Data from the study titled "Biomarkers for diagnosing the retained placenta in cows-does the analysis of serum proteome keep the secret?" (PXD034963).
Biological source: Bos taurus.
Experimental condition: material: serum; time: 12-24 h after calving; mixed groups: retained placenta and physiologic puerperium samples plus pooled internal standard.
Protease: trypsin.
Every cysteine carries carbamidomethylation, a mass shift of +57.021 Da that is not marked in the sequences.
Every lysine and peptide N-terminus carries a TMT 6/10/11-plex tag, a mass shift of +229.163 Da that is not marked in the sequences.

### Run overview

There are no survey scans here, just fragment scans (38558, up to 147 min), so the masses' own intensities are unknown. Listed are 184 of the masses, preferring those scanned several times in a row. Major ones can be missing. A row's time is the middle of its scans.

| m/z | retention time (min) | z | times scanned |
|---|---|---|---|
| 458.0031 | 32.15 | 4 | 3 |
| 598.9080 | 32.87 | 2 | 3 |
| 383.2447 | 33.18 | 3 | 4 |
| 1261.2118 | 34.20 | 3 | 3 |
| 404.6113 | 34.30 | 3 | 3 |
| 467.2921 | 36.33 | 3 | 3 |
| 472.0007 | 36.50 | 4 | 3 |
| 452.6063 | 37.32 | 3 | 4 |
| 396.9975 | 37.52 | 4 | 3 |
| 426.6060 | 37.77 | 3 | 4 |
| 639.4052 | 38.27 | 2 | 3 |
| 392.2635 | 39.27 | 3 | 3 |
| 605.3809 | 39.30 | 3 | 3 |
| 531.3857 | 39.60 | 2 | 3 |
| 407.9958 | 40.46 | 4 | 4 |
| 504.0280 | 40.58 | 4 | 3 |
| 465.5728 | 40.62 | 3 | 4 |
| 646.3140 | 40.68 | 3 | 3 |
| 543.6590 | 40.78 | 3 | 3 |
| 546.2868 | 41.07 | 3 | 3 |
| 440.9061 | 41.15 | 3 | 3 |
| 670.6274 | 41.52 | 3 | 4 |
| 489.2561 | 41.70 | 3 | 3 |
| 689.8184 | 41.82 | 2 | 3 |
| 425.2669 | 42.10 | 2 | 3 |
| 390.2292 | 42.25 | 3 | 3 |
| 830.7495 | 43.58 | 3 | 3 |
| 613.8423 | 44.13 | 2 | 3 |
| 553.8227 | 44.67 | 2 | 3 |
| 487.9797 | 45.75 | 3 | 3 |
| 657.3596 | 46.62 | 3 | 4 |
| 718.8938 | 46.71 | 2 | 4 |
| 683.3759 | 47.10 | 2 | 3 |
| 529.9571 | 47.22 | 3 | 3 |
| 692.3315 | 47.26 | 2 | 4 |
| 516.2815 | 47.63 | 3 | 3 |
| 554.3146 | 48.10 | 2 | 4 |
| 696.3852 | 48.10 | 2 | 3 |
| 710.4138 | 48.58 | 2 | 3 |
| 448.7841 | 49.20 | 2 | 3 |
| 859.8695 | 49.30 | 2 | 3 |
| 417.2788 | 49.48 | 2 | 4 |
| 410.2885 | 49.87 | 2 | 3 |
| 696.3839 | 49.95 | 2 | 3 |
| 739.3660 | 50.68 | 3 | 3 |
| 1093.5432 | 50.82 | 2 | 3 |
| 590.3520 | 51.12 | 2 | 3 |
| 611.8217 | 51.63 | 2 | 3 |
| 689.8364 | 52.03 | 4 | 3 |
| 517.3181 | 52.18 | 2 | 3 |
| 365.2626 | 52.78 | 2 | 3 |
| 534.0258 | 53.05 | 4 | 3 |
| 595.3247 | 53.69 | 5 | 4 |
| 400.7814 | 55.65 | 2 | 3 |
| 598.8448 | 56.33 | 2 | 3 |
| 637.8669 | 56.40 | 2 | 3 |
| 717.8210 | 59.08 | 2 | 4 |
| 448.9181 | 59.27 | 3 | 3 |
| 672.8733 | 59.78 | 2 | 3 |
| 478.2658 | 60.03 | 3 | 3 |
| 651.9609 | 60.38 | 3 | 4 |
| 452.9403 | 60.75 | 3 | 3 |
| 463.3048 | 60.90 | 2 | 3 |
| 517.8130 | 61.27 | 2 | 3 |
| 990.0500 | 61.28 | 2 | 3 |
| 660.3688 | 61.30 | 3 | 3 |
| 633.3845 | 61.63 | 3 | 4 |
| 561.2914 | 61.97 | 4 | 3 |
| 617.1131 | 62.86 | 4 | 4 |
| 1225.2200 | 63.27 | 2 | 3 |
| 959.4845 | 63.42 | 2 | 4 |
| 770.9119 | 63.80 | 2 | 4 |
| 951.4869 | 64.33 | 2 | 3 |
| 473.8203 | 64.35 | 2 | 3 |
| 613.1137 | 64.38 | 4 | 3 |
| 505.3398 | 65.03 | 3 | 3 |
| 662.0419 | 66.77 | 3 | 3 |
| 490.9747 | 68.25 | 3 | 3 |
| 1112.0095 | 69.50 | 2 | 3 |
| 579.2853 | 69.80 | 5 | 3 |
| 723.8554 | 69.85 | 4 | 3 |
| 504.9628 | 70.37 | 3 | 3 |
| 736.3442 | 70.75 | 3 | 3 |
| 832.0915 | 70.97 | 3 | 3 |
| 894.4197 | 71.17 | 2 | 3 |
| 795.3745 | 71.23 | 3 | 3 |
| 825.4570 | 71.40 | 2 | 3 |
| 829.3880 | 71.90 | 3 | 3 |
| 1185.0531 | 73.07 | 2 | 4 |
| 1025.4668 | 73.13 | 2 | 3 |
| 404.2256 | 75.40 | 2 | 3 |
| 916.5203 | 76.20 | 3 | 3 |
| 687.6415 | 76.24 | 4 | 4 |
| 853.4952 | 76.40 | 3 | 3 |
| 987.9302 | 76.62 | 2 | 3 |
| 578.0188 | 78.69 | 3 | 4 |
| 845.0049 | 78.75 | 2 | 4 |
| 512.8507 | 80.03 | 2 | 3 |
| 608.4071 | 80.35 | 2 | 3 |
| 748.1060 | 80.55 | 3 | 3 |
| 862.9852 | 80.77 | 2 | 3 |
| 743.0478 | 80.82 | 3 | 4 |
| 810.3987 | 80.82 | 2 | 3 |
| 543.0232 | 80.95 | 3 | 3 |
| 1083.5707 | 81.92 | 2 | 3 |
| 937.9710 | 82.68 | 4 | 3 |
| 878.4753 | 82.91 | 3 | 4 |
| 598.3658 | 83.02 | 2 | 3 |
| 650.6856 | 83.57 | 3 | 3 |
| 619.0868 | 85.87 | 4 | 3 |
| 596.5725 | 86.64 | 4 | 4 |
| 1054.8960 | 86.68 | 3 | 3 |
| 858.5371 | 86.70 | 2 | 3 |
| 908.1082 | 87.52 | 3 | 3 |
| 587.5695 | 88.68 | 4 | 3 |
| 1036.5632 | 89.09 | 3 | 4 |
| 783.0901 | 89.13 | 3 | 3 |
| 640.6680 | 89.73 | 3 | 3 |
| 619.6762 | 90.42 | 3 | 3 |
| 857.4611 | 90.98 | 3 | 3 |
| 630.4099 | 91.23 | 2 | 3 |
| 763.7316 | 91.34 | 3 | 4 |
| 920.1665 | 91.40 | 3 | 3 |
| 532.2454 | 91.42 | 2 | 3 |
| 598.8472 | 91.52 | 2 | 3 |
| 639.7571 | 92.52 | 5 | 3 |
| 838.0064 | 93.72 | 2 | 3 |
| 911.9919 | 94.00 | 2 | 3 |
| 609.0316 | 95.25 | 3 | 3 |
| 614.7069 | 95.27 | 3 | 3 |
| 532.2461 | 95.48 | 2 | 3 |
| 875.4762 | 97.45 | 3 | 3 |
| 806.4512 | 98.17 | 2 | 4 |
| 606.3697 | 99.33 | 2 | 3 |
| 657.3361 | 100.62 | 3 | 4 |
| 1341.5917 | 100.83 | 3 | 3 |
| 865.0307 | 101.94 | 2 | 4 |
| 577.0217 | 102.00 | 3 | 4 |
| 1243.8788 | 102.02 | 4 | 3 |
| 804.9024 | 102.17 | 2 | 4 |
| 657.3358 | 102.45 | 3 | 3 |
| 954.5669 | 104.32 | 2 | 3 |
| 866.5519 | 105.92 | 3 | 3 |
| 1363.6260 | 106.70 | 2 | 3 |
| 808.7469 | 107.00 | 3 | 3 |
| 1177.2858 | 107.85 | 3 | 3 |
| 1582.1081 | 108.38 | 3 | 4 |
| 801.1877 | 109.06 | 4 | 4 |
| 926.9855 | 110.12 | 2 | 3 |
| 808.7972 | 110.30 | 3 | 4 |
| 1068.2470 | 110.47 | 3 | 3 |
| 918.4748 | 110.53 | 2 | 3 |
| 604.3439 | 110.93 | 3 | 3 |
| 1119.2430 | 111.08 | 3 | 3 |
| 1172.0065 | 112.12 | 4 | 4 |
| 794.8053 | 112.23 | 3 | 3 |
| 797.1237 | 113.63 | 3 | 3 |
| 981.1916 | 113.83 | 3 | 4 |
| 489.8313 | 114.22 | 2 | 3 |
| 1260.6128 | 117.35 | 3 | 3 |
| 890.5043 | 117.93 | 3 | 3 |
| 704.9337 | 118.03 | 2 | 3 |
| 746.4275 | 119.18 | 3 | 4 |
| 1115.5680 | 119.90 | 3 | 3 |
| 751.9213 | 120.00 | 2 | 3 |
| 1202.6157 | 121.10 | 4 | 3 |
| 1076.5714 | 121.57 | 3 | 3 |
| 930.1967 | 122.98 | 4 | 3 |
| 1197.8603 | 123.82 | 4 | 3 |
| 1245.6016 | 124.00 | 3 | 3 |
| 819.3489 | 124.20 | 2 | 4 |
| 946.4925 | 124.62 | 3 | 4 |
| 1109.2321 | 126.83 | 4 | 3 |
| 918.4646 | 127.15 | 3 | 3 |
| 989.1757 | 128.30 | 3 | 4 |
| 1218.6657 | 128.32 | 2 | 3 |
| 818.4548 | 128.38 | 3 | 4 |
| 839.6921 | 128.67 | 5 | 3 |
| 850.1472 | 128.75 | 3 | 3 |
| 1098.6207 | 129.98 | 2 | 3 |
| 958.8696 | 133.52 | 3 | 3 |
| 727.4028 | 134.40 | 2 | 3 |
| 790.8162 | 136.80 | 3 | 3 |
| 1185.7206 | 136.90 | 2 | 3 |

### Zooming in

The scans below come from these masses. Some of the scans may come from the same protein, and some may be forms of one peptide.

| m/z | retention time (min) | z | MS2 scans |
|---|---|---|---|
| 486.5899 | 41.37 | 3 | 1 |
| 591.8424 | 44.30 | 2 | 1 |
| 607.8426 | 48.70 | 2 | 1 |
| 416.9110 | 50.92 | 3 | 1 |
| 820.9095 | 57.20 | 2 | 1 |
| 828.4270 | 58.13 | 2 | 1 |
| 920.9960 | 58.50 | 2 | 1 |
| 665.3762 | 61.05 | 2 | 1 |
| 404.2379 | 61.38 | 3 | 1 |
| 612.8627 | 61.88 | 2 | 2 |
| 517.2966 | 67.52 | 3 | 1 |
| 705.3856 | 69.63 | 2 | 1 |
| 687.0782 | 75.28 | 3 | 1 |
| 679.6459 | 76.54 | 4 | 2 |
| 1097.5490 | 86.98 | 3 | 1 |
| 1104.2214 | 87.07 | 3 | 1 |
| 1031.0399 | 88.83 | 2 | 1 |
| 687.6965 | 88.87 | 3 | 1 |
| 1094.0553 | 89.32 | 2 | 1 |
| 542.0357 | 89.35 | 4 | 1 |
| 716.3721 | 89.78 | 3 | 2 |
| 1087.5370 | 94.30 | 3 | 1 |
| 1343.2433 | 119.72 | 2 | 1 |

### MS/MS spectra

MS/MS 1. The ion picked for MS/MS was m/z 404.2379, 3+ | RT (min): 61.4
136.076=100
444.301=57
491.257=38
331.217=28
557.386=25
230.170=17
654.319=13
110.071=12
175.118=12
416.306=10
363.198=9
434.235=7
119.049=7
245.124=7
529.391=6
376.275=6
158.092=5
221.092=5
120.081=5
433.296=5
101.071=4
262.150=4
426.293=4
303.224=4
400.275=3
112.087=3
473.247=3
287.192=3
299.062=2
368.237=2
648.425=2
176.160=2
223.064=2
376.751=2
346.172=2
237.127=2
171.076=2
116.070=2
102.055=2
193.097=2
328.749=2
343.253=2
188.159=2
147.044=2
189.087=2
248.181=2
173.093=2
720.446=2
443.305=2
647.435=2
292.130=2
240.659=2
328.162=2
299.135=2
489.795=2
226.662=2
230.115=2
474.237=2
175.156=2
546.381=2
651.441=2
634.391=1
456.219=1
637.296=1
Annotation: y(1)+ 175.118; y(2)+ 262.150; y(3)+ 363.198; y(4)+ 434.235; y(5)+ 491.257; y(6)+ 654.319; b(1)+ 331.217; b(2)+ 444.301; b(3)+ 557.386; b(4)+ 720.446; y(1)-NH3+ 158.092; y(2)-NH3+ 245.124; y(3)-NH3+ 346.172; y(5)-H2O+ 473.247; y(5)-H2O++ 237.127; y(6)-NH3+ 637.296; b(2)-H2O+ 426.293; a(1)+ 303.224; a(2)+ 416.306; a(3)+ 529.391; TS-H2O internal 171.076; AT internal 173.093; TS internal 189.087; YG-CO internal 193.097; YG internal 221.092; GAT internal 230.115; YGA internal 292.130; immonium R-NH3 112.087; immonium Y 136.076; whole tag 230.170
Peptide call: TLIYGATSR, secure

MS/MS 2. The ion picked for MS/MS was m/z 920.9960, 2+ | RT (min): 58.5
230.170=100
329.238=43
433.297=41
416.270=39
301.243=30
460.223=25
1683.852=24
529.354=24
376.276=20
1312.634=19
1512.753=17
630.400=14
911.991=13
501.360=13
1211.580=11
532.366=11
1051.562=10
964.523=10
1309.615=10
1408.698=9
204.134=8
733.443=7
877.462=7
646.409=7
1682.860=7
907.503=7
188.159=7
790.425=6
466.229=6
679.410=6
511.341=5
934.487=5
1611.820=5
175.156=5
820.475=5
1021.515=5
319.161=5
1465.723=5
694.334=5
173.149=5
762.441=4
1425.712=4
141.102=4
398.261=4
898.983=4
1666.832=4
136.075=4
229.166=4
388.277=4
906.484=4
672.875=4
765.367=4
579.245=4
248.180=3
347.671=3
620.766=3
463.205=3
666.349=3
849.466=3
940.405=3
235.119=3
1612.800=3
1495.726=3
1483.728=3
Annotation: y(1)+ 376.276; y(2)+ 433.297; y(3)+ 532.366; y(4)+ 646.409; y(5)+ 733.443; y(6)+ 820.475; y(7)+ 907.503; y(8)+ 964.523; y(9)+ 1051.562; y(10)+ 1211.580; y(11)+ 1312.634; y(12)+ 1425.712; y(13)+ 1512.753; b(1)+ 329.238; b(2)+ 416.270; b(3)+ 529.354; b(4)+ 630.400; b(5)+ 790.425; b(6)+ 877.462; b(7)+ 934.487; b(8)+ 1021.515; b(11)+ 1309.615; b(12)+ 1408.698; b(13)+ 1465.723; y(13)-NH3+ 1495.726; b(2)-H2O+ 398.261; b(3)-H2O+ 511.341; a(1)+ 301.243; a(2)+ 388.277; a(3)+ 501.360; a(5)+ 762.441; a(6)+ 849.466; a(7)+ 906.484; precursor-H2O++ 911.991; whole tag 230.170
Peptide call: VSITCSGSSSNVGK, secure

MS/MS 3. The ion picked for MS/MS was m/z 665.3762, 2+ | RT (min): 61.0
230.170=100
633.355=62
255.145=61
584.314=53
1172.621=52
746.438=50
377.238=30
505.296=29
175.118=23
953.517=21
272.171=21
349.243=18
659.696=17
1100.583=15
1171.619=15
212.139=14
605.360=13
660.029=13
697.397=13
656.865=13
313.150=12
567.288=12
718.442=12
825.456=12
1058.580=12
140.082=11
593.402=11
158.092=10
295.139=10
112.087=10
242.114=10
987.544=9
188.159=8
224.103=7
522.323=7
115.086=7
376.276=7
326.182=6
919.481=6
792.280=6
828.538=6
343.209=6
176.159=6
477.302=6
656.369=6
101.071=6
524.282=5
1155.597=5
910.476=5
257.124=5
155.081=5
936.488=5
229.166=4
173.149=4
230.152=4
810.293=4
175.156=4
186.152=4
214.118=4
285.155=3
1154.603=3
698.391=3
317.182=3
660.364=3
Annotation: y(1)+ 175.118; y(2)+ 272.171; y(3)+ 343.209; y(6)+ 584.314; y(7)+ 697.397; y(8)+ 825.456; y(9)+ 953.517; b(1)+ 377.238; b(2)+ 505.296; b(3)+ 633.355; b(4)+ 746.438; b(7)+ 987.544; b(8)+ 1058.580; y(1)-NH3+ 158.092; y(2)-NH3+ 255.145; y(3)-NH3+ 326.182; y(6)-NH3+ 567.288; y(9)-NH3+ 936.488; a(1)+ 349.243; a(2)+ 477.302; a(3)+ 605.360; a(4)+ 718.442; precursor-H2O++ 656.369; precursor-NH3++ 656.865; PG internal 155.081; PGS-H2O internal 224.103; PGS internal 242.114; QQ internal 257.124; PGSA internal 313.150; immonium Q 101.071; immonium R-NH3 112.087; whole tag 230.170
Peptide call: FQQIPGSAPR, secure

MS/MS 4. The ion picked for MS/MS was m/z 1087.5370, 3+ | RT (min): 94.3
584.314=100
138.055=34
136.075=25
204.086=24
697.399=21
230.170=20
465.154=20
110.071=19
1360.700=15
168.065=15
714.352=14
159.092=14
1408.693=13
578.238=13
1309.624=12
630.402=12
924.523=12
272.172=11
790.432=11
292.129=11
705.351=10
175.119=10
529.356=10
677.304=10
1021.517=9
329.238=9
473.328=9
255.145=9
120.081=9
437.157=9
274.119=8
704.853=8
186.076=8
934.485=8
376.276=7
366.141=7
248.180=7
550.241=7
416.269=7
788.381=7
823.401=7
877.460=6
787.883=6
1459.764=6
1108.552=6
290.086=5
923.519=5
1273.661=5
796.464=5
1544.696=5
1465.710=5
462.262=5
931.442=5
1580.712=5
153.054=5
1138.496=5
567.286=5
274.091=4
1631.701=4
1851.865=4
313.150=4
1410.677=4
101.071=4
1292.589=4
Annotation: y(1)+ 175.119; y(2)+ 272.172; y(6)+ 584.314; b(1)+ 329.238; b(2)+ 416.269; b(3)+ 529.356; b(4)+ 630.402; b(5)+ 790.432; b(6)+ 877.460; b(7)+ 934.485; b(8)+ 1021.517; b(9)+ 1108.552; b(11)+ 1309.624; b(12)+ 1408.693; b(13)+ 1465.710; y(2)-NH3+ 255.145; y(6)-NH3+ 567.286; b(11)-NH3+ 1292.589; SW internal 274.119; YQ internal 292.129; PGSA internal 313.150; immonium Q 101.071; immonium Y 136.075; immonium W 159.092; whole tag 230.170
Peptide call: VSITCSGSSSNVGNGYVSWYQLTPGSAPR, secure

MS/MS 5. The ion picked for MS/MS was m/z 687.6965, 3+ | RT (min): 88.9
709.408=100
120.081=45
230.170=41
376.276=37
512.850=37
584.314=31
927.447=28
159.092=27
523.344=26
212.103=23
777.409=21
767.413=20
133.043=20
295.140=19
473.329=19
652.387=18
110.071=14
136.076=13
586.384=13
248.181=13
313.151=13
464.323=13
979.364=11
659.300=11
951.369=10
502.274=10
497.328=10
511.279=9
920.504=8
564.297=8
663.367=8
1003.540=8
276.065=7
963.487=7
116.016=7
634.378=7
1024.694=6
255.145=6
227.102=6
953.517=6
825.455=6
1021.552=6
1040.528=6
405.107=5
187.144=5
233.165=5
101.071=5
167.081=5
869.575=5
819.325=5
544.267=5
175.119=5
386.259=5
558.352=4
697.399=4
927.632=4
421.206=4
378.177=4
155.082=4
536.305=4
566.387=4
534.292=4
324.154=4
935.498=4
Annotation: y(1)+ 175.119; y(6)+ 584.314; y(7)+ 697.399; y(8)+ 825.455; y(9)+ 953.517; y(2)-NH3+ 255.145; y(9)-H2O+ 935.498; immonium Q 101.071; immonium F 120.081; immonium W 159.092; whole tag 230.170
Peptide call: GNWVSWFQQIPGSAPR via the M+2 peak, uncertain

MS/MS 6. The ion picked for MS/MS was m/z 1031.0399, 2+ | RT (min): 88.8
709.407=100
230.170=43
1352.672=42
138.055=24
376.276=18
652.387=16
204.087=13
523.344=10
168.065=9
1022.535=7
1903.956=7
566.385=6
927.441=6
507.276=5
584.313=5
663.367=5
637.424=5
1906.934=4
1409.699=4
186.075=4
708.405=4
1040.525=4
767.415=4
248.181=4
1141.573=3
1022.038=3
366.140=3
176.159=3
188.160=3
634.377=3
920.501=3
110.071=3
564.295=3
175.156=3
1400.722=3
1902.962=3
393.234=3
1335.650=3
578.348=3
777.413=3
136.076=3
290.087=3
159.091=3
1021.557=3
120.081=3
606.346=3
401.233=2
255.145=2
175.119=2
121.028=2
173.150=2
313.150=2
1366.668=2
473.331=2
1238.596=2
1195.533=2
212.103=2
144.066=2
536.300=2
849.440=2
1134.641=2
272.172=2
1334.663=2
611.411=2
Annotation: y(1)+ 175.119; y(2)+ 272.172; y(6)+ 584.313; b(2)+ 401.233; y(2)-NH3+ 255.145; immonium F 120.081; immonium W 159.091; whole tag 230.170
Peptide call: GNWVSWFQQIPGSAPR via the M+2 peak, outside chance; or CPPPPRSLPPGACQAAR, outside chance
Different peptides fit this precursor.

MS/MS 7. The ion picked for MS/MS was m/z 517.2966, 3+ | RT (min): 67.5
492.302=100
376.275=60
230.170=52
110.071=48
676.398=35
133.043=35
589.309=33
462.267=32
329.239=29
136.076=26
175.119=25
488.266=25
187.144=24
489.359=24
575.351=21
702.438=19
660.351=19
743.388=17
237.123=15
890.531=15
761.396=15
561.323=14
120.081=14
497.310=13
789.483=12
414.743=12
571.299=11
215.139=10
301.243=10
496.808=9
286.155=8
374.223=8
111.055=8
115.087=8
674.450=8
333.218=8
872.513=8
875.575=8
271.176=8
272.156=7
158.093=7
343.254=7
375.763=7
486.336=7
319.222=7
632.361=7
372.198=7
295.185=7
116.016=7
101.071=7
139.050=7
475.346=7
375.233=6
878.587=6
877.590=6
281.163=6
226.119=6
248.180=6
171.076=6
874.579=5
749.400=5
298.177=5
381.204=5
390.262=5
Annotation: y(1)+ 175.119; y(3)+ 375.233; y(4)+ 462.267; y(5)+ 575.351; y(6)+ 676.398; y(7)+ 789.483; y(8)+ 890.531; b(2)+ 374.223; b(3)+ 488.266; b(4)+ 589.309; b(5)+ 660.351; b(6)+ 761.396; y(1)-NH3+ 158.093; y(2)-NH3+ 271.176; y(8)-H2O+ 872.513; b(4)-H2O+ 571.299; b(6)-H2O+ 743.388; a(4)+ 561.323; whole tag 230.170
Peptide call: SGNTATLTISSLR, secure

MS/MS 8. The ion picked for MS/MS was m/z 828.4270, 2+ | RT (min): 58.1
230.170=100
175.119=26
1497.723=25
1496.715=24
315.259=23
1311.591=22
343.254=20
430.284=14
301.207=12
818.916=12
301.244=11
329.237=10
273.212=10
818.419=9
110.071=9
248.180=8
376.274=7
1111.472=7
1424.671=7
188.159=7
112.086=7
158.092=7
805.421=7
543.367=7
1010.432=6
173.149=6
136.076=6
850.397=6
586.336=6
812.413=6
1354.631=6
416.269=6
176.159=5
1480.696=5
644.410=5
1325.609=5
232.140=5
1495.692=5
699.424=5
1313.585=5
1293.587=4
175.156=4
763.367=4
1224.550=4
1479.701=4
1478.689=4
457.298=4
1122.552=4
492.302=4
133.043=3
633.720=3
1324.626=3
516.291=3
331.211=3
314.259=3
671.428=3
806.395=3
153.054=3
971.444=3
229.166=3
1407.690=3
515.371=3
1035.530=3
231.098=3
Annotation: y(1)+ 175.119; y(2)+ 232.140; y(3)+ 331.211; y(8)+ 763.367; y(9)+ 850.397; y(10)+ 1010.432; y(11)+ 1111.472; y(12)+ 1224.550; y(13)+ 1311.591; b(1)+ 343.254; b(2)+ 430.284; b(3)+ 543.367; b(4)+ 644.410; b(8)+ 1035.530; b(9)+ 1122.552; y(1)-NH3+ 158.092; y(13)-H2O+ 1293.587; a(1)+ 315.259; a(3)+ 515.371; precursor-H2O++ 818.419; precursor-NH3++ 818.916; immonium R-NH3 112.086; immonium C(cam) 133.043; whole tag 230.170
Peptide call: ISITCSGSSSNVGR via the M+2 peak, secure

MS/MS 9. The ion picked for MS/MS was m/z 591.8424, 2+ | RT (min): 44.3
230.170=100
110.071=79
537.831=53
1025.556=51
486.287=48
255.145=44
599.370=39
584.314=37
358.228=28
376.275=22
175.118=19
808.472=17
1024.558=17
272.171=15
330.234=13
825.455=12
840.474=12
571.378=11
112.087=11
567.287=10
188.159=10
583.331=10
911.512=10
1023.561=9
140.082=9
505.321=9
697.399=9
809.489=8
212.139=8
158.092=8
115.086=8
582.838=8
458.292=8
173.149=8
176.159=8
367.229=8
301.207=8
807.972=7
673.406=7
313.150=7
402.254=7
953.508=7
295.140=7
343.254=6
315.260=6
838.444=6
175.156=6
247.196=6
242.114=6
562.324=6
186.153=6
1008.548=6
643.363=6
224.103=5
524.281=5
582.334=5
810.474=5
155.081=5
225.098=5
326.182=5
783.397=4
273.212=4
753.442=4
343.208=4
Against scan 3, this peptide measures about 147.07 Da lighter. Recurring here: scan 3's y(1)+, y(2)+, y(3)+, y(6)+, y(7)+ and y(8)+. Moved by the same mass: that scan's b(2)+ to 358.228 (b(1)+ here), b(3)+ to 486.287 (b(2)+ here), b(4)+ to 599.370 (b(3)+ here), b(7)+ to 840.474 (b(6)+ here), b(8)+ to 911.512 (b(7)+ here).
Annotation: y(1)+ 175.118; y(2)+ 272.171; y(3)+ 343.208; y(6)+ 584.314; y(7)+ 697.399; y(8)+ 825.455; b(1)+ 358.228; b(2)+ 486.287; b(3)+ 599.370; b(5)+ 753.442; b(6)+ 840.474; b(7)+ 911.512; y(1)-NH3+ 158.092; y(2)-NH3+ 255.145; y(3)-NH3+ 326.182; y(6)-NH3+ 567.287; a(1)+ 330.234; a(2)+ 458.292; a(3)+ 571.378; precursor-H2O++ 582.838; precursor-NH3++ 583.331; PGS-H2O internal 224.103; PGS internal 242.114; PGSA internal 313.150; immonium R-NH3 112.087; whole tag 230.170
Peptide call: QQIPGSAPR, secure

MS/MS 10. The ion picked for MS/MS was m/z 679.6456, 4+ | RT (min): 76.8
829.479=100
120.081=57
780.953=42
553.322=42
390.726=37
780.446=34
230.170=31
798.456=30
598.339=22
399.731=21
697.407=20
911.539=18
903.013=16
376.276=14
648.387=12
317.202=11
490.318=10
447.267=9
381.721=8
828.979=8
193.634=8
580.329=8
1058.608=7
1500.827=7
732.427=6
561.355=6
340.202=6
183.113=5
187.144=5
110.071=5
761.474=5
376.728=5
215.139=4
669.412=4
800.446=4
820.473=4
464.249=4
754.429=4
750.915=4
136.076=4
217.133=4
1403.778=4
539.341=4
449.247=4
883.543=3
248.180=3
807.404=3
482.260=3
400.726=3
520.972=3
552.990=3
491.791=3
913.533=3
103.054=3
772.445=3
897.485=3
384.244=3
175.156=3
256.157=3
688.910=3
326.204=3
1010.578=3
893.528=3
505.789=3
Annotation: y(1)+ 376.276; y(2)+ 490.318; y(3)+ 561.355; y(4)+ 648.387; y(5)+ 761.474; y(8)++ 688.910; y(9)++ 732.427; y(10)++ 780.953; y(10)+++ 520.972; y(11)++ 829.479; y(11)+++ 553.322; y(12)++ 903.013; b(1)+ 317.202; b(4)+ 598.339; b(5)+ 697.407; b(6)+ 798.456; b(7)+ 911.539; b(8)+ 1058.608; b(13)++ 913.533; y(10)-NH3++ 772.445; y(11)-H2O++ 820.473; b(4)-H2O+ 580.329; b(6)-H2O+ 780.446; b(7)-H2O+ 893.528; a(5)+ 669.412; a(7)+ 883.543; TL-CO internal 187.144; TL internal 215.139; PPSVT internal 482.260; PPSKEE internal 897.485; immonium F 120.081; whole tag 230.170
Peptide call: SPPSVTLFPPSKEELSANK, secure

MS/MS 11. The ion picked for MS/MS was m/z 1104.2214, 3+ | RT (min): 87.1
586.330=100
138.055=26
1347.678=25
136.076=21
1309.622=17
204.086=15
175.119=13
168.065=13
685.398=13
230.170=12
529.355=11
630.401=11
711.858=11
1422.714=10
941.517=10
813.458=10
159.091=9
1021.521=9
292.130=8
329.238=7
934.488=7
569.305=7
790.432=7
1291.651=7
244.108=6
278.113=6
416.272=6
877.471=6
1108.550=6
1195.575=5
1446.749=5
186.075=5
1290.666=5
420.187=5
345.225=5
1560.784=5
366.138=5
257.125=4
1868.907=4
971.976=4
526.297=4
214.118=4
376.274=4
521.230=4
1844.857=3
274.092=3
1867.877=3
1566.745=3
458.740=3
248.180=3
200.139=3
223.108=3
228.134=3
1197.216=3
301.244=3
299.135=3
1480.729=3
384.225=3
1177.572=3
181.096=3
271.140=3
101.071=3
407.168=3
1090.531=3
Annotation: y(1)+ 175.119; y(3)+ 345.225; y(6)+ 586.330; y(7)+ 685.398; y(8)+ 813.458; y(9)+ 941.517; y(11)+ 1290.666; y(12)+ 1347.678; y(13)+ 1446.749; y(14)+ 1560.784; b(1)+ 329.238; b(2)+ 416.272; b(3)+ 529.355; b(4)+ 630.401; b(5)+ 790.432; b(6)+ 877.471; b(7)+ 934.488; b(8)+ 1021.521; b(9)+ 1108.550; b(10)+ 1195.575; b(11)+ 1309.622; b(12)+ 1422.714; y(6)-NH3+ 569.305; b(9)-H2O+ 1090.531; b(10)-H2O+ 1177.572; a(1)+ 301.244; NI-CO internal 200.139; NV internal 214.118; NI internal 228.134; GW internal 244.108; QQ internal 257.125; NVG internal 271.140; YQ internal 292.130; PGSG internal 299.135; GWY internal 407.168; YQQ internal 420.187; immonium Q 101.071; immonium Y 136.076; immonium W 159.091; whole tag 230.170
Peptide call: VSITCSGSSSNIGRDNVGWYQQVPGSGLR, secure

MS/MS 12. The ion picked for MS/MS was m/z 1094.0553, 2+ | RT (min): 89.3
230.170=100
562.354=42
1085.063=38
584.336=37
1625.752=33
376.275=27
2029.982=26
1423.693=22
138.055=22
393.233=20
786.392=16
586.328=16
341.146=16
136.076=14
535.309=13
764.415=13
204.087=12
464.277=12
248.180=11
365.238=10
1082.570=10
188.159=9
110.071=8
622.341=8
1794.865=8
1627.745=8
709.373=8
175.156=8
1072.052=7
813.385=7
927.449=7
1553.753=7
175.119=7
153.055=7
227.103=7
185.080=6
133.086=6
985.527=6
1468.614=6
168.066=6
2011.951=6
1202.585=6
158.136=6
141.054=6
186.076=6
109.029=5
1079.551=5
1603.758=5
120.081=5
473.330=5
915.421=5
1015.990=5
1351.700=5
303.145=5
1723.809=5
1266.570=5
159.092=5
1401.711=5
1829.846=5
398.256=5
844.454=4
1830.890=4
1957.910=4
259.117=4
Annotation: y(1)+ 376.275; y(2)+ 562.354; y(4)+ 764.415; y(8)+ 1202.585; y(14)+ 1794.865; b(1)+ 393.233; b(2)+ 464.277; b(3)+ 535.309; b(4)+ 622.341; b(5)+ 709.373; b(7)+ 985.527; b(11)+ 1423.693; b(13)+ 1625.752; a(1)+ 365.238; immonium Y 136.076; immonium W 159.092; whole tag 230.170
Peptide call: YAASSYLSLTDSDWK plus a sodium ion in place of a proton (+21.982 Da), site not determined, probable

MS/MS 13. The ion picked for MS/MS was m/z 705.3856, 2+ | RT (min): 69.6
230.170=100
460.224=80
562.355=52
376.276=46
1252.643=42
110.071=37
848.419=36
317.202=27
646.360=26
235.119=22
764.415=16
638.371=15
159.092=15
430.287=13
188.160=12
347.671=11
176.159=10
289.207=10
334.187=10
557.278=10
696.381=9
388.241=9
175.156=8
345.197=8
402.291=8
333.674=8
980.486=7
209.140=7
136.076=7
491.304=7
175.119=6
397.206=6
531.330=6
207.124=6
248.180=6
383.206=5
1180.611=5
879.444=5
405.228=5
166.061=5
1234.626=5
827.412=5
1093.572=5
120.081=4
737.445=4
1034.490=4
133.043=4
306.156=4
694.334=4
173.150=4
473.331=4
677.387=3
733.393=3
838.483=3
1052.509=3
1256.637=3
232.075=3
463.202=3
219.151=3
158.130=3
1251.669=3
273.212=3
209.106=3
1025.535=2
Against scan 12, the neutral mass is about 777.34 Da lighter. Shared peaks include scan 12's y(1)+, y(2)+ and y(4)+. Shifted by that mass: scan 12's b(11)+ to 646.360 (b(4)+ here), b(13)+ to 848.419 (b(6)+ here).
Annotation: y(1)+ 376.276; y(2)+ 562.355; y(3)+ 677.387; y(4)+ 764.415; y(5)+ 879.444; y(6)+ 980.486; y(7)+ 1093.572; b(1)+ 317.202; b(2)+ 430.287; b(3)+ 531.330; b(4)+ 646.360; b(5)+ 733.393; b(6)+ 848.419; b(7)+ 1034.490; a(1)+ 289.207; a(2)+ 402.291; precursor-H2O++ 696.381; immonium W 159.092; whole tag 230.170
Peptide call: SLTDSDWK, secure

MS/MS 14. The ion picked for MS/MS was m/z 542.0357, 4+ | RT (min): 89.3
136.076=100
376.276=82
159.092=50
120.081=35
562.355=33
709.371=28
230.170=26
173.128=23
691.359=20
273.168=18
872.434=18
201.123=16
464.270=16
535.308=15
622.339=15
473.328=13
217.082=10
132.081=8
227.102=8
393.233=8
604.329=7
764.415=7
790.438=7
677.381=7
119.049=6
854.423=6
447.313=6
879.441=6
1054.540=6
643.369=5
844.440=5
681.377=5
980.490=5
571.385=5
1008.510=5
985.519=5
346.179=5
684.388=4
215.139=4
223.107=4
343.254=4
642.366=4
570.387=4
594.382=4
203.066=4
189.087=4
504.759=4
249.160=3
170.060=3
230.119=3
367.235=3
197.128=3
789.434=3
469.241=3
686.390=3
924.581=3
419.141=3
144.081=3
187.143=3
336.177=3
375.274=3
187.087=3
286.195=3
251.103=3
Against scan 12, this peptide measures about 21.98 Da lighter. The peaks in common include that scan's b(2)+, b(3)+, b(4)+, b(5)+, b(7)+, y(1)+, y(2)+ and y(4)+.
Annotation: y(1)+ 376.276; y(2)+ 562.355; y(3)+ 677.381; y(4)+ 764.415; y(5)+ 879.441; y(6)+ 980.490; b(1)+ 393.233; b(2)+ 464.270; b(3)+ 535.308; b(4)+ 622.339; b(5)+ 709.371; b(6)+ 872.434; b(7)+ 985.519; y(2)-NH3++ 273.168; b(4)-H2O+ 604.329; b(5)-H2O+ 691.359; b(6)-H2O+ 854.423; b(8)-H2O+ 1054.540; a(5)+ 681.377; a(6)+ 844.440; LS-CO internal 173.128; LT-CO internal 187.143; TD-CO internal 189.087; LT-H2O internal 197.128; LS internal 201.123; DS internal 203.066; LT internal 215.139; TD internal 217.082; SY-CO internal 223.107; SY internal 251.103; TDSD internal 419.141; immonium Y 136.076; immonium W 159.092; whole tag 230.170
Peptide call: YAASSYLSLTDSDWK, secure

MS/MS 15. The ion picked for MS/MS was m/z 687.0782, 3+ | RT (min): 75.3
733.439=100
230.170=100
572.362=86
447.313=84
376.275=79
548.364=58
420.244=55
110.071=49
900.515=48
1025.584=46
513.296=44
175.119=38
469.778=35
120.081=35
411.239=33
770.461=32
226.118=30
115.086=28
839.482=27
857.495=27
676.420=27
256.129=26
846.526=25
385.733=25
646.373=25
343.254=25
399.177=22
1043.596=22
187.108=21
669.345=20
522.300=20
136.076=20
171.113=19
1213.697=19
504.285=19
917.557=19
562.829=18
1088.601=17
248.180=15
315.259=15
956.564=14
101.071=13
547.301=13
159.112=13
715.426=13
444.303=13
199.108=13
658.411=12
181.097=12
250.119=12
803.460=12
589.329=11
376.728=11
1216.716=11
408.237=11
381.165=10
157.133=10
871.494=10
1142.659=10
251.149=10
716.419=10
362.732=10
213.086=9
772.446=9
Annotation: y(1)+ 376.275; y(2)+ 447.313; y(3)+ 548.364; y(4)+ 676.420; y(5)+ 733.439; y(6)+ 846.526; y(7)+ 917.557; b(1)+ 343.254; b(2)+ 444.303; b(3)+ 572.362; b(5)+ 770.461; b(6)+ 857.495; b(7)+ 956.564; b(8)+ 1043.596; b(9)+ 1142.659; b(10)+ 1213.697; y(4)-H2O+ 658.411; y(5)-H2O+ 715.426; y(5)-NH3+ 716.419; b(6)-H2O+ 839.482; b(8)-H2O+ 1025.584; a(1)+ 315.259; SV-CO internal 159.112; VA internal 171.113; PT-H2O internal 181.097; SV internal 187.108; PT internal 199.108; QP internal 226.118; immonium Q 101.071; whole tag 230.170
Peptide call: LTQPTSVSVALGQTAK, secure

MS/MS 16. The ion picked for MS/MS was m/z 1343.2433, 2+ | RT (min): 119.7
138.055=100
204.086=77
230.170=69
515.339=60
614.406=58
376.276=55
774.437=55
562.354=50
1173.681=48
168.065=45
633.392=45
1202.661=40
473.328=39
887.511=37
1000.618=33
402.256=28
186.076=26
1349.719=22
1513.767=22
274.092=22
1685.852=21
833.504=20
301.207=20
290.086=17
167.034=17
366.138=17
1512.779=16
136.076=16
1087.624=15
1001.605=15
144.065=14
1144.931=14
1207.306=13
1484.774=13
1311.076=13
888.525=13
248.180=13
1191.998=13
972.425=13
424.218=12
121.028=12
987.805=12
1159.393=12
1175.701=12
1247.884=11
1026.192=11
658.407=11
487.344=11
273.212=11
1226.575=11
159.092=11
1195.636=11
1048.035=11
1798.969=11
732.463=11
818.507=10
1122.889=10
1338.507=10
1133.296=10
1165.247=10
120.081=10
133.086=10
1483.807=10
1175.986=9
Annotation: y(1)+ 376.276; y(2)+ 562.354; y(3)+ 633.392; y(4)+ 732.463; y(5)+ 833.504; y(9)+ 1173.681; y(11)+ 1483.807; y(13)+ 1685.852; y(14)+ 1798.969; b(1)+ 301.207; b(2)+ 402.256; b(3)+ 515.339; b(4)+ 614.406; b(5)+ 774.437; b(6)+ 887.511; b(7)+ 1000.618; b(8)+ 1087.624; b(9)+ 1202.661; b(10)+ 1349.719; b(11)+ 1512.779; y(7)-H2O+ 1001.605; a(1)+ 273.212; a(3)+ 487.344; immonium F 120.081; immonium Y 136.076; immonium W 159.092; whole tag 230.170
Peptide call: ATLVCLISDFYPGSVTVAWK, secure

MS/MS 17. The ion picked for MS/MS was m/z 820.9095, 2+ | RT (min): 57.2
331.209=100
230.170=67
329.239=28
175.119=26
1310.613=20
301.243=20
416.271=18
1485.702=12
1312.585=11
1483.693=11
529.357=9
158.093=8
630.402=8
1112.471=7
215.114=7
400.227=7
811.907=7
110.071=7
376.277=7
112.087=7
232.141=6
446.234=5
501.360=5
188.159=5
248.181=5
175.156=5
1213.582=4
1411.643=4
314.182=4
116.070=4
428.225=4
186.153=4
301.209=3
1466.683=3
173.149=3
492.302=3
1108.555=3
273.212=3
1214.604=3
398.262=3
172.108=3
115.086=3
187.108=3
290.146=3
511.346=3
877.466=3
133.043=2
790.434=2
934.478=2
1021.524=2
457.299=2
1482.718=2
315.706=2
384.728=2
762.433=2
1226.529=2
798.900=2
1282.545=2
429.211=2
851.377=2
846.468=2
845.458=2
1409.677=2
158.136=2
Annotation: y(1)+ 175.119; y(2)+ 232.141; y(3)+ 331.209; y(4)+ 446.234; y(9)+ 851.377; y(11)+ 1112.471; y(13)+ 1312.585; b(1)+ 329.239; b(2)+ 416.271; b(3)+ 529.357; b(4)+ 630.402; b(5)+ 790.434; b(6)+ 877.466; b(7)+ 934.478; b(8)+ 1021.524; b(9)+ 1108.555; b(11)+ 1310.613; b(12)+ 1409.677; b(13)+ 1466.683; y(1)-NH3+ 158.093; y(2)-NH3+ 215.114; y(3)-NH3+ 314.182; y(4)-H2O+ 428.225; y(4)-NH3+ 429.211; b(2)-H2O+ 398.262; b(3)-H2O+ 511.346; a(1)+ 301.243; a(3)+ 501.360; a(5)+ 762.433; precursor-H2O++ 811.907; immonium R-NH3 112.087; immonium C(cam) 133.043; whole tag 230.170
Peptide call: VSITCSGSSSN(+0.98)VGR, secure

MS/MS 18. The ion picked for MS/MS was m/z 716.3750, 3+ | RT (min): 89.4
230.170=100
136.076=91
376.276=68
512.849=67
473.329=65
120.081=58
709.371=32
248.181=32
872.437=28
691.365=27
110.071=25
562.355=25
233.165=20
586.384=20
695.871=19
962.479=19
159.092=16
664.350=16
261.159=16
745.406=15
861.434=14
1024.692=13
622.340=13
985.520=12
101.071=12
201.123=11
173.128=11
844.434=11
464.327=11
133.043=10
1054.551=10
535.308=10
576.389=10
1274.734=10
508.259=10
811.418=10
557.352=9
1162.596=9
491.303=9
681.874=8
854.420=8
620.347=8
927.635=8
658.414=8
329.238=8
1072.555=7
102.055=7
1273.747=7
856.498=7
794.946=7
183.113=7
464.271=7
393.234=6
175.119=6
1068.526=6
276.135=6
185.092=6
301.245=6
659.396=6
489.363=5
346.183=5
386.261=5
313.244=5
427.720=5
Annotation: y(1)+ 376.276; y(2)+ 562.355; y(5)+ 861.434; y(6)+ 962.479; y(8)+ 1162.596; b(1)+ 393.234; b(2)+ 464.271; b(3)+ 535.308; b(4)+ 622.340; b(5)+ 709.371; b(6)+ 872.437; b(7)+ 985.520; b(8)+ 1072.555; b(5)-H2O+ 691.365; b(6)-H2O+ 854.420; b(8)-H2O+ 1054.551; immonium Y 136.076; immonium W 159.092; whole tag 230.170
Peptide call: YAASSYLSLTD(-18.01)SDWK, outside chance; or YAASSYLSLTDSD(-18.01)WK, outside chance; or YAASSYLSLTDS(-18.01)DWK, outside chance
The doubt is over which residue is modified.

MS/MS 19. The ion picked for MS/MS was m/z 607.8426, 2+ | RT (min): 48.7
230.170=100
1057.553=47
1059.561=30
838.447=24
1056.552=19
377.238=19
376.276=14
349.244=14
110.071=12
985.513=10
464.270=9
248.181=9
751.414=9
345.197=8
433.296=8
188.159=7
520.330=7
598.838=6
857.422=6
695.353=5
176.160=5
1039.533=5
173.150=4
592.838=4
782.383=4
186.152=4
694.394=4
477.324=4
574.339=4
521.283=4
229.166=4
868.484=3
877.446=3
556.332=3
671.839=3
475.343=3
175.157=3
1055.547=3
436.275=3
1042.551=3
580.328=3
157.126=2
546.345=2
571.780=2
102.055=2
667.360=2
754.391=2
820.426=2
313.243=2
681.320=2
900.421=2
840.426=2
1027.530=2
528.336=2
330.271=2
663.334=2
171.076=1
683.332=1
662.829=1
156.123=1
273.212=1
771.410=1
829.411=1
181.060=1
Annotation: y(1)+ 376.276; y(2)+ 433.296; y(3)+ 520.330; y(5)+ 694.394; y(6)+ 751.414; y(7)+ 838.447; b(1)+ 377.238; b(2)+ 464.270; b(5)+ 695.353; b(6)+ 782.383; y(7)-H2O+ 820.426; a(1)+ 349.244; a(2)+ 436.275; a(5)+ 667.360; a(6)+ 754.391; precursor-H2O++ 598.838; whole tag 230.170
Peptide call: FSGSSSGK, secure

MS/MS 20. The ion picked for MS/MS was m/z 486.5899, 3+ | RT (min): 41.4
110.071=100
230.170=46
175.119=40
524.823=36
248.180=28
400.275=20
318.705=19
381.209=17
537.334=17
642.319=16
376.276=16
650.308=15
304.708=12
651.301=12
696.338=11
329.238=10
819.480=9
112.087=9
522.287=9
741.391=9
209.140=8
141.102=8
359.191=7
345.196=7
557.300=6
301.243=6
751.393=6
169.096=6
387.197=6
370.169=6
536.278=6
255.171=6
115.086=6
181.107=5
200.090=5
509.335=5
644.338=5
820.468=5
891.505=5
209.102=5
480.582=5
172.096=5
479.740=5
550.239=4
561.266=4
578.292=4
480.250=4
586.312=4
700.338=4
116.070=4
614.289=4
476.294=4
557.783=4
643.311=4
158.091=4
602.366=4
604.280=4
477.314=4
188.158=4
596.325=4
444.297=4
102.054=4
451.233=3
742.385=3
Annotation: y(1)+ 175.119; y(3)+ 387.197; y(5)+ 557.300; y(6)+ 644.338; y(7)+ 741.391; b(1)+ 345.196; b(3)+ 561.266; b(4)++ 359.191; b(6)++ 451.233; b(7)++ 479.740; b(8)++ 536.278; b(10)++ 642.319; y(1)-NH3+ 158.091; y(3)-NH3+ 370.169; b(4)-NH3+ 700.338; precursor-H2O+++ 480.582; immonium E 102.054; immonium R-NH3 112.087; whole tag 230.170
Peptide call: DSERPSGIPDR, secure

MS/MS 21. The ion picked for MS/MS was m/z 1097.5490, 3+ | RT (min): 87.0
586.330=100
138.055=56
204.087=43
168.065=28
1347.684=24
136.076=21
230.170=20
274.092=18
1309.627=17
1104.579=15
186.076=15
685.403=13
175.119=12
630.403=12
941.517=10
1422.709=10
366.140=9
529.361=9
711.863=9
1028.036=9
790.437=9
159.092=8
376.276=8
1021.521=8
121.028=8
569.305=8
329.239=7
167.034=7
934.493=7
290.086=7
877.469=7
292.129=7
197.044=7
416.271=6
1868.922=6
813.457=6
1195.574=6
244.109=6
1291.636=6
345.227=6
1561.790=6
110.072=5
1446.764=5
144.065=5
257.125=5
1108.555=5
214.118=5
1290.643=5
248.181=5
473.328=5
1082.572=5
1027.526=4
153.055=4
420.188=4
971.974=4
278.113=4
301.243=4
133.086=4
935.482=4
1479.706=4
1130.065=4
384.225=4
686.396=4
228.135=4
Annotation: y(1)+ 175.119; y(3)+ 345.227; y(6)+ 586.330; y(7)+ 685.403; y(8)+ 813.457; y(9)+ 941.517; y(10)+ 1104.579; y(11)+ 1290.643; y(12)+ 1347.684; y(13)+ 1446.764; y(17)+ 1868.922; b(1)+ 329.239; b(2)+ 416.271; b(3)+ 529.361; b(4)+ 630.403; b(5)+ 790.437; b(6)+ 877.469; b(7)+ 934.493; b(8)+ 1021.521; b(9)+ 1108.555; b(10)+ 1195.574; b(11)+ 1309.627; b(12)+ 1422.709; y(6)-NH3+ 569.305; b(11)-H2O+ 1291.636; a(1)+ 301.243; NI internal 228.135; GW internal 244.109; QQ internal 257.125; YQ internal 292.129; YQQ internal 420.188; immonium Y 136.076; immonium W 159.092; whole tag 230.170
Peptide call: VSITCSGSSSNIGTYTVGWYQQVPGSGLR, secure

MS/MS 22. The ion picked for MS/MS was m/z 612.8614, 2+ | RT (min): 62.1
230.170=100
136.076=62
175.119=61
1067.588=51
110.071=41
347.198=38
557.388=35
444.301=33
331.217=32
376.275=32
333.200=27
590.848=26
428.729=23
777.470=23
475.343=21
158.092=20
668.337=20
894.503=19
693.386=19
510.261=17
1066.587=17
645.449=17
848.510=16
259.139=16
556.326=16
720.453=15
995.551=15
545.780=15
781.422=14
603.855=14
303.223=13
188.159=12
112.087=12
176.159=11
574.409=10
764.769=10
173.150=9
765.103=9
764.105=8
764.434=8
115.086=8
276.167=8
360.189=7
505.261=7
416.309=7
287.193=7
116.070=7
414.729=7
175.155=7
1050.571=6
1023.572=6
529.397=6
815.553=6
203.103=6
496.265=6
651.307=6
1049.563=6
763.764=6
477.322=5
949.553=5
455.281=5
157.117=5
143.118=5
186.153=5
Annotation: y(1)+ 175.119; y(6)+ 668.337; y(7)+ 781.422; y(8)+ 894.503; b(1)+ 331.217; b(2)+ 444.301; b(3)+ 557.388; b(4)+ 720.453; y(1)-NH3+ 158.092; y(6)-NH3+ 651.307; a(1)+ 303.223; a(2)+ 416.309; a(3)+ 529.397; precursor-H2O++ 603.855; immonium R-NH3 112.087; immonium Y 136.076; whole tag 230.170
Peptide call: TLIYAATSR, probable; or TLIYAASTR, outside chance
These differ by one swap of neighbours.

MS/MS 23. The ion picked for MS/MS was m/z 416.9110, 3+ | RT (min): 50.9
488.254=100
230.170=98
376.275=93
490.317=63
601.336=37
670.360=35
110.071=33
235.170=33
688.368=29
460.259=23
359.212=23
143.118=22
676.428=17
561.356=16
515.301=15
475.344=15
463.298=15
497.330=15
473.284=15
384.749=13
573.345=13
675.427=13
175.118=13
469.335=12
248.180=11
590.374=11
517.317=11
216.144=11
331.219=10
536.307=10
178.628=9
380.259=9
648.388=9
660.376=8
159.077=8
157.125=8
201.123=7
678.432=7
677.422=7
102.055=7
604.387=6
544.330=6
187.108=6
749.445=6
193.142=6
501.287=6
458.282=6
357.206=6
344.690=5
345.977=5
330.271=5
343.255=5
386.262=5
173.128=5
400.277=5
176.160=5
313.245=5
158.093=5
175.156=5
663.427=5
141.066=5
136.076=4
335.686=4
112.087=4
Against scan 10, the neutral mass is about 1466.84 Da lighter. The peaks in common include scan 10's y(1)+, y(2)+, y(3)+ and y(4)+.
Annotation: y(1)+ 376.275; y(2)+ 490.317; y(3)+ 561.356; y(4)+ 648.388; b(1)+ 359.212; b(2)+ 488.254; b(3)+ 601.336; b(4)+ 688.368; y(3)-NH3+ 544.330; b(4)-H2O+ 670.360; a(1)+ 331.219; a(2)+ 460.259; a(3)+ 573.345; a(4)+ 660.376; SA-H2O internal 141.066; SA internal 159.077; LS-CO internal 173.128; LS internal 201.123; immonium E 102.055; whole tag 230.170
Peptide call: EELSANK, secure

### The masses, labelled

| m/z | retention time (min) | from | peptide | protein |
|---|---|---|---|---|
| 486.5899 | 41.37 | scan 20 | DSERPSGIPDR | a variant or close relative of IGL@ |
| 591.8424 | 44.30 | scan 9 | QQIPGSAPR | a variant or close relative of IGL@ |
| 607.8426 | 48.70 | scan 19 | FSGSSSGK | a variant or close relative of IGL@ |
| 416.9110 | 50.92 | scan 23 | EELSANK | a variant or close relative of IGL@ |
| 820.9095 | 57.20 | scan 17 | VSITCSGSSSN(+0.98)VGR | a variant or close relative of IGL@ |
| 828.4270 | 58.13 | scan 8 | ISITCSGSSSNVGR via the M+2 peak | a variant or close relative of IGL@ |
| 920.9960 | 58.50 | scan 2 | VSITCSGSSSNVGK | a variant or close relative of IGL@ |
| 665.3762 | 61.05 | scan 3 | FQQIPGSAPR | a variant or close relative of IGL@ |
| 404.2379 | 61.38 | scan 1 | TLIYGATSR | a variant or close relative of IGL@ |
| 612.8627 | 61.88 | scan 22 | TLIYAATSR | a variant or close relative of IGL@ |
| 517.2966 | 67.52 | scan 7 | SGNTATLTISSLR | a variant or close relative of IGL@ |
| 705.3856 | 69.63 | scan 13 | SLTDSDWK | a variant or close relative of IGL@ |
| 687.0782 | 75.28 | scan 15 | LTQPTSVSVALGQTAK | a variant or close relative of IGL@ |
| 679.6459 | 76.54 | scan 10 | SPPSVTLFPPSKEELSANK | a variant or close relative of IGL@ |
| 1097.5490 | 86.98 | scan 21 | VSITCSGSSSNIGTYTVGWYQQVPGSGLR | a variant or close relative of IGL@ |
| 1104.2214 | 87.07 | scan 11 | VSITCSGSSSNIGRDNVGWYQQVPGSGLR | a variant or close relative of IGL@ |
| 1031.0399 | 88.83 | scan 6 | GNWVSWFQQIPGSAPR via the M+2 peak (only a guess) | a variant or close relative of IGL@, if the peptide is right |
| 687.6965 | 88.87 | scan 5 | GNWVSWFQQIPGSAPR via the M+2 peak (uncertain) | a variant or close relative of IGL@, if the peptide is right |
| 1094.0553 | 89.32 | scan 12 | YAASSYLSLTDSDWK + a sodium ion in place of a proton (+21.982 Da) (site open) | a variant or close relative of IGL@ |
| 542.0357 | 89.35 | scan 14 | YAASSYLSLTDSDWK | a variant or close relative of IGL@ |
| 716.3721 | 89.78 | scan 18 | YAASSYLSLTD(-18.01)SDWK (site uncertain) | a variant or close relative of IGL@ |
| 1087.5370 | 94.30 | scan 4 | VSITCSGSSSNVGNGYVSWYQLTPGSAPR | a variant or close relative of IGL@ |
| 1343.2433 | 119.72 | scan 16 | ATLVCLISDFYPGSVTVAWK | a variant or close relative of IGL@ |

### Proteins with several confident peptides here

- Scans 1, 2, 3, 4, 7, 8, 9, 10, 11, 12, 13, 14, 15, 16, 17, 18, 19, 20, 21, 22 and 23: 19 peptides of IGL@ protein (IGL@, Q3T101) or of its close relatives. Scans 5 and 6 may belong here too.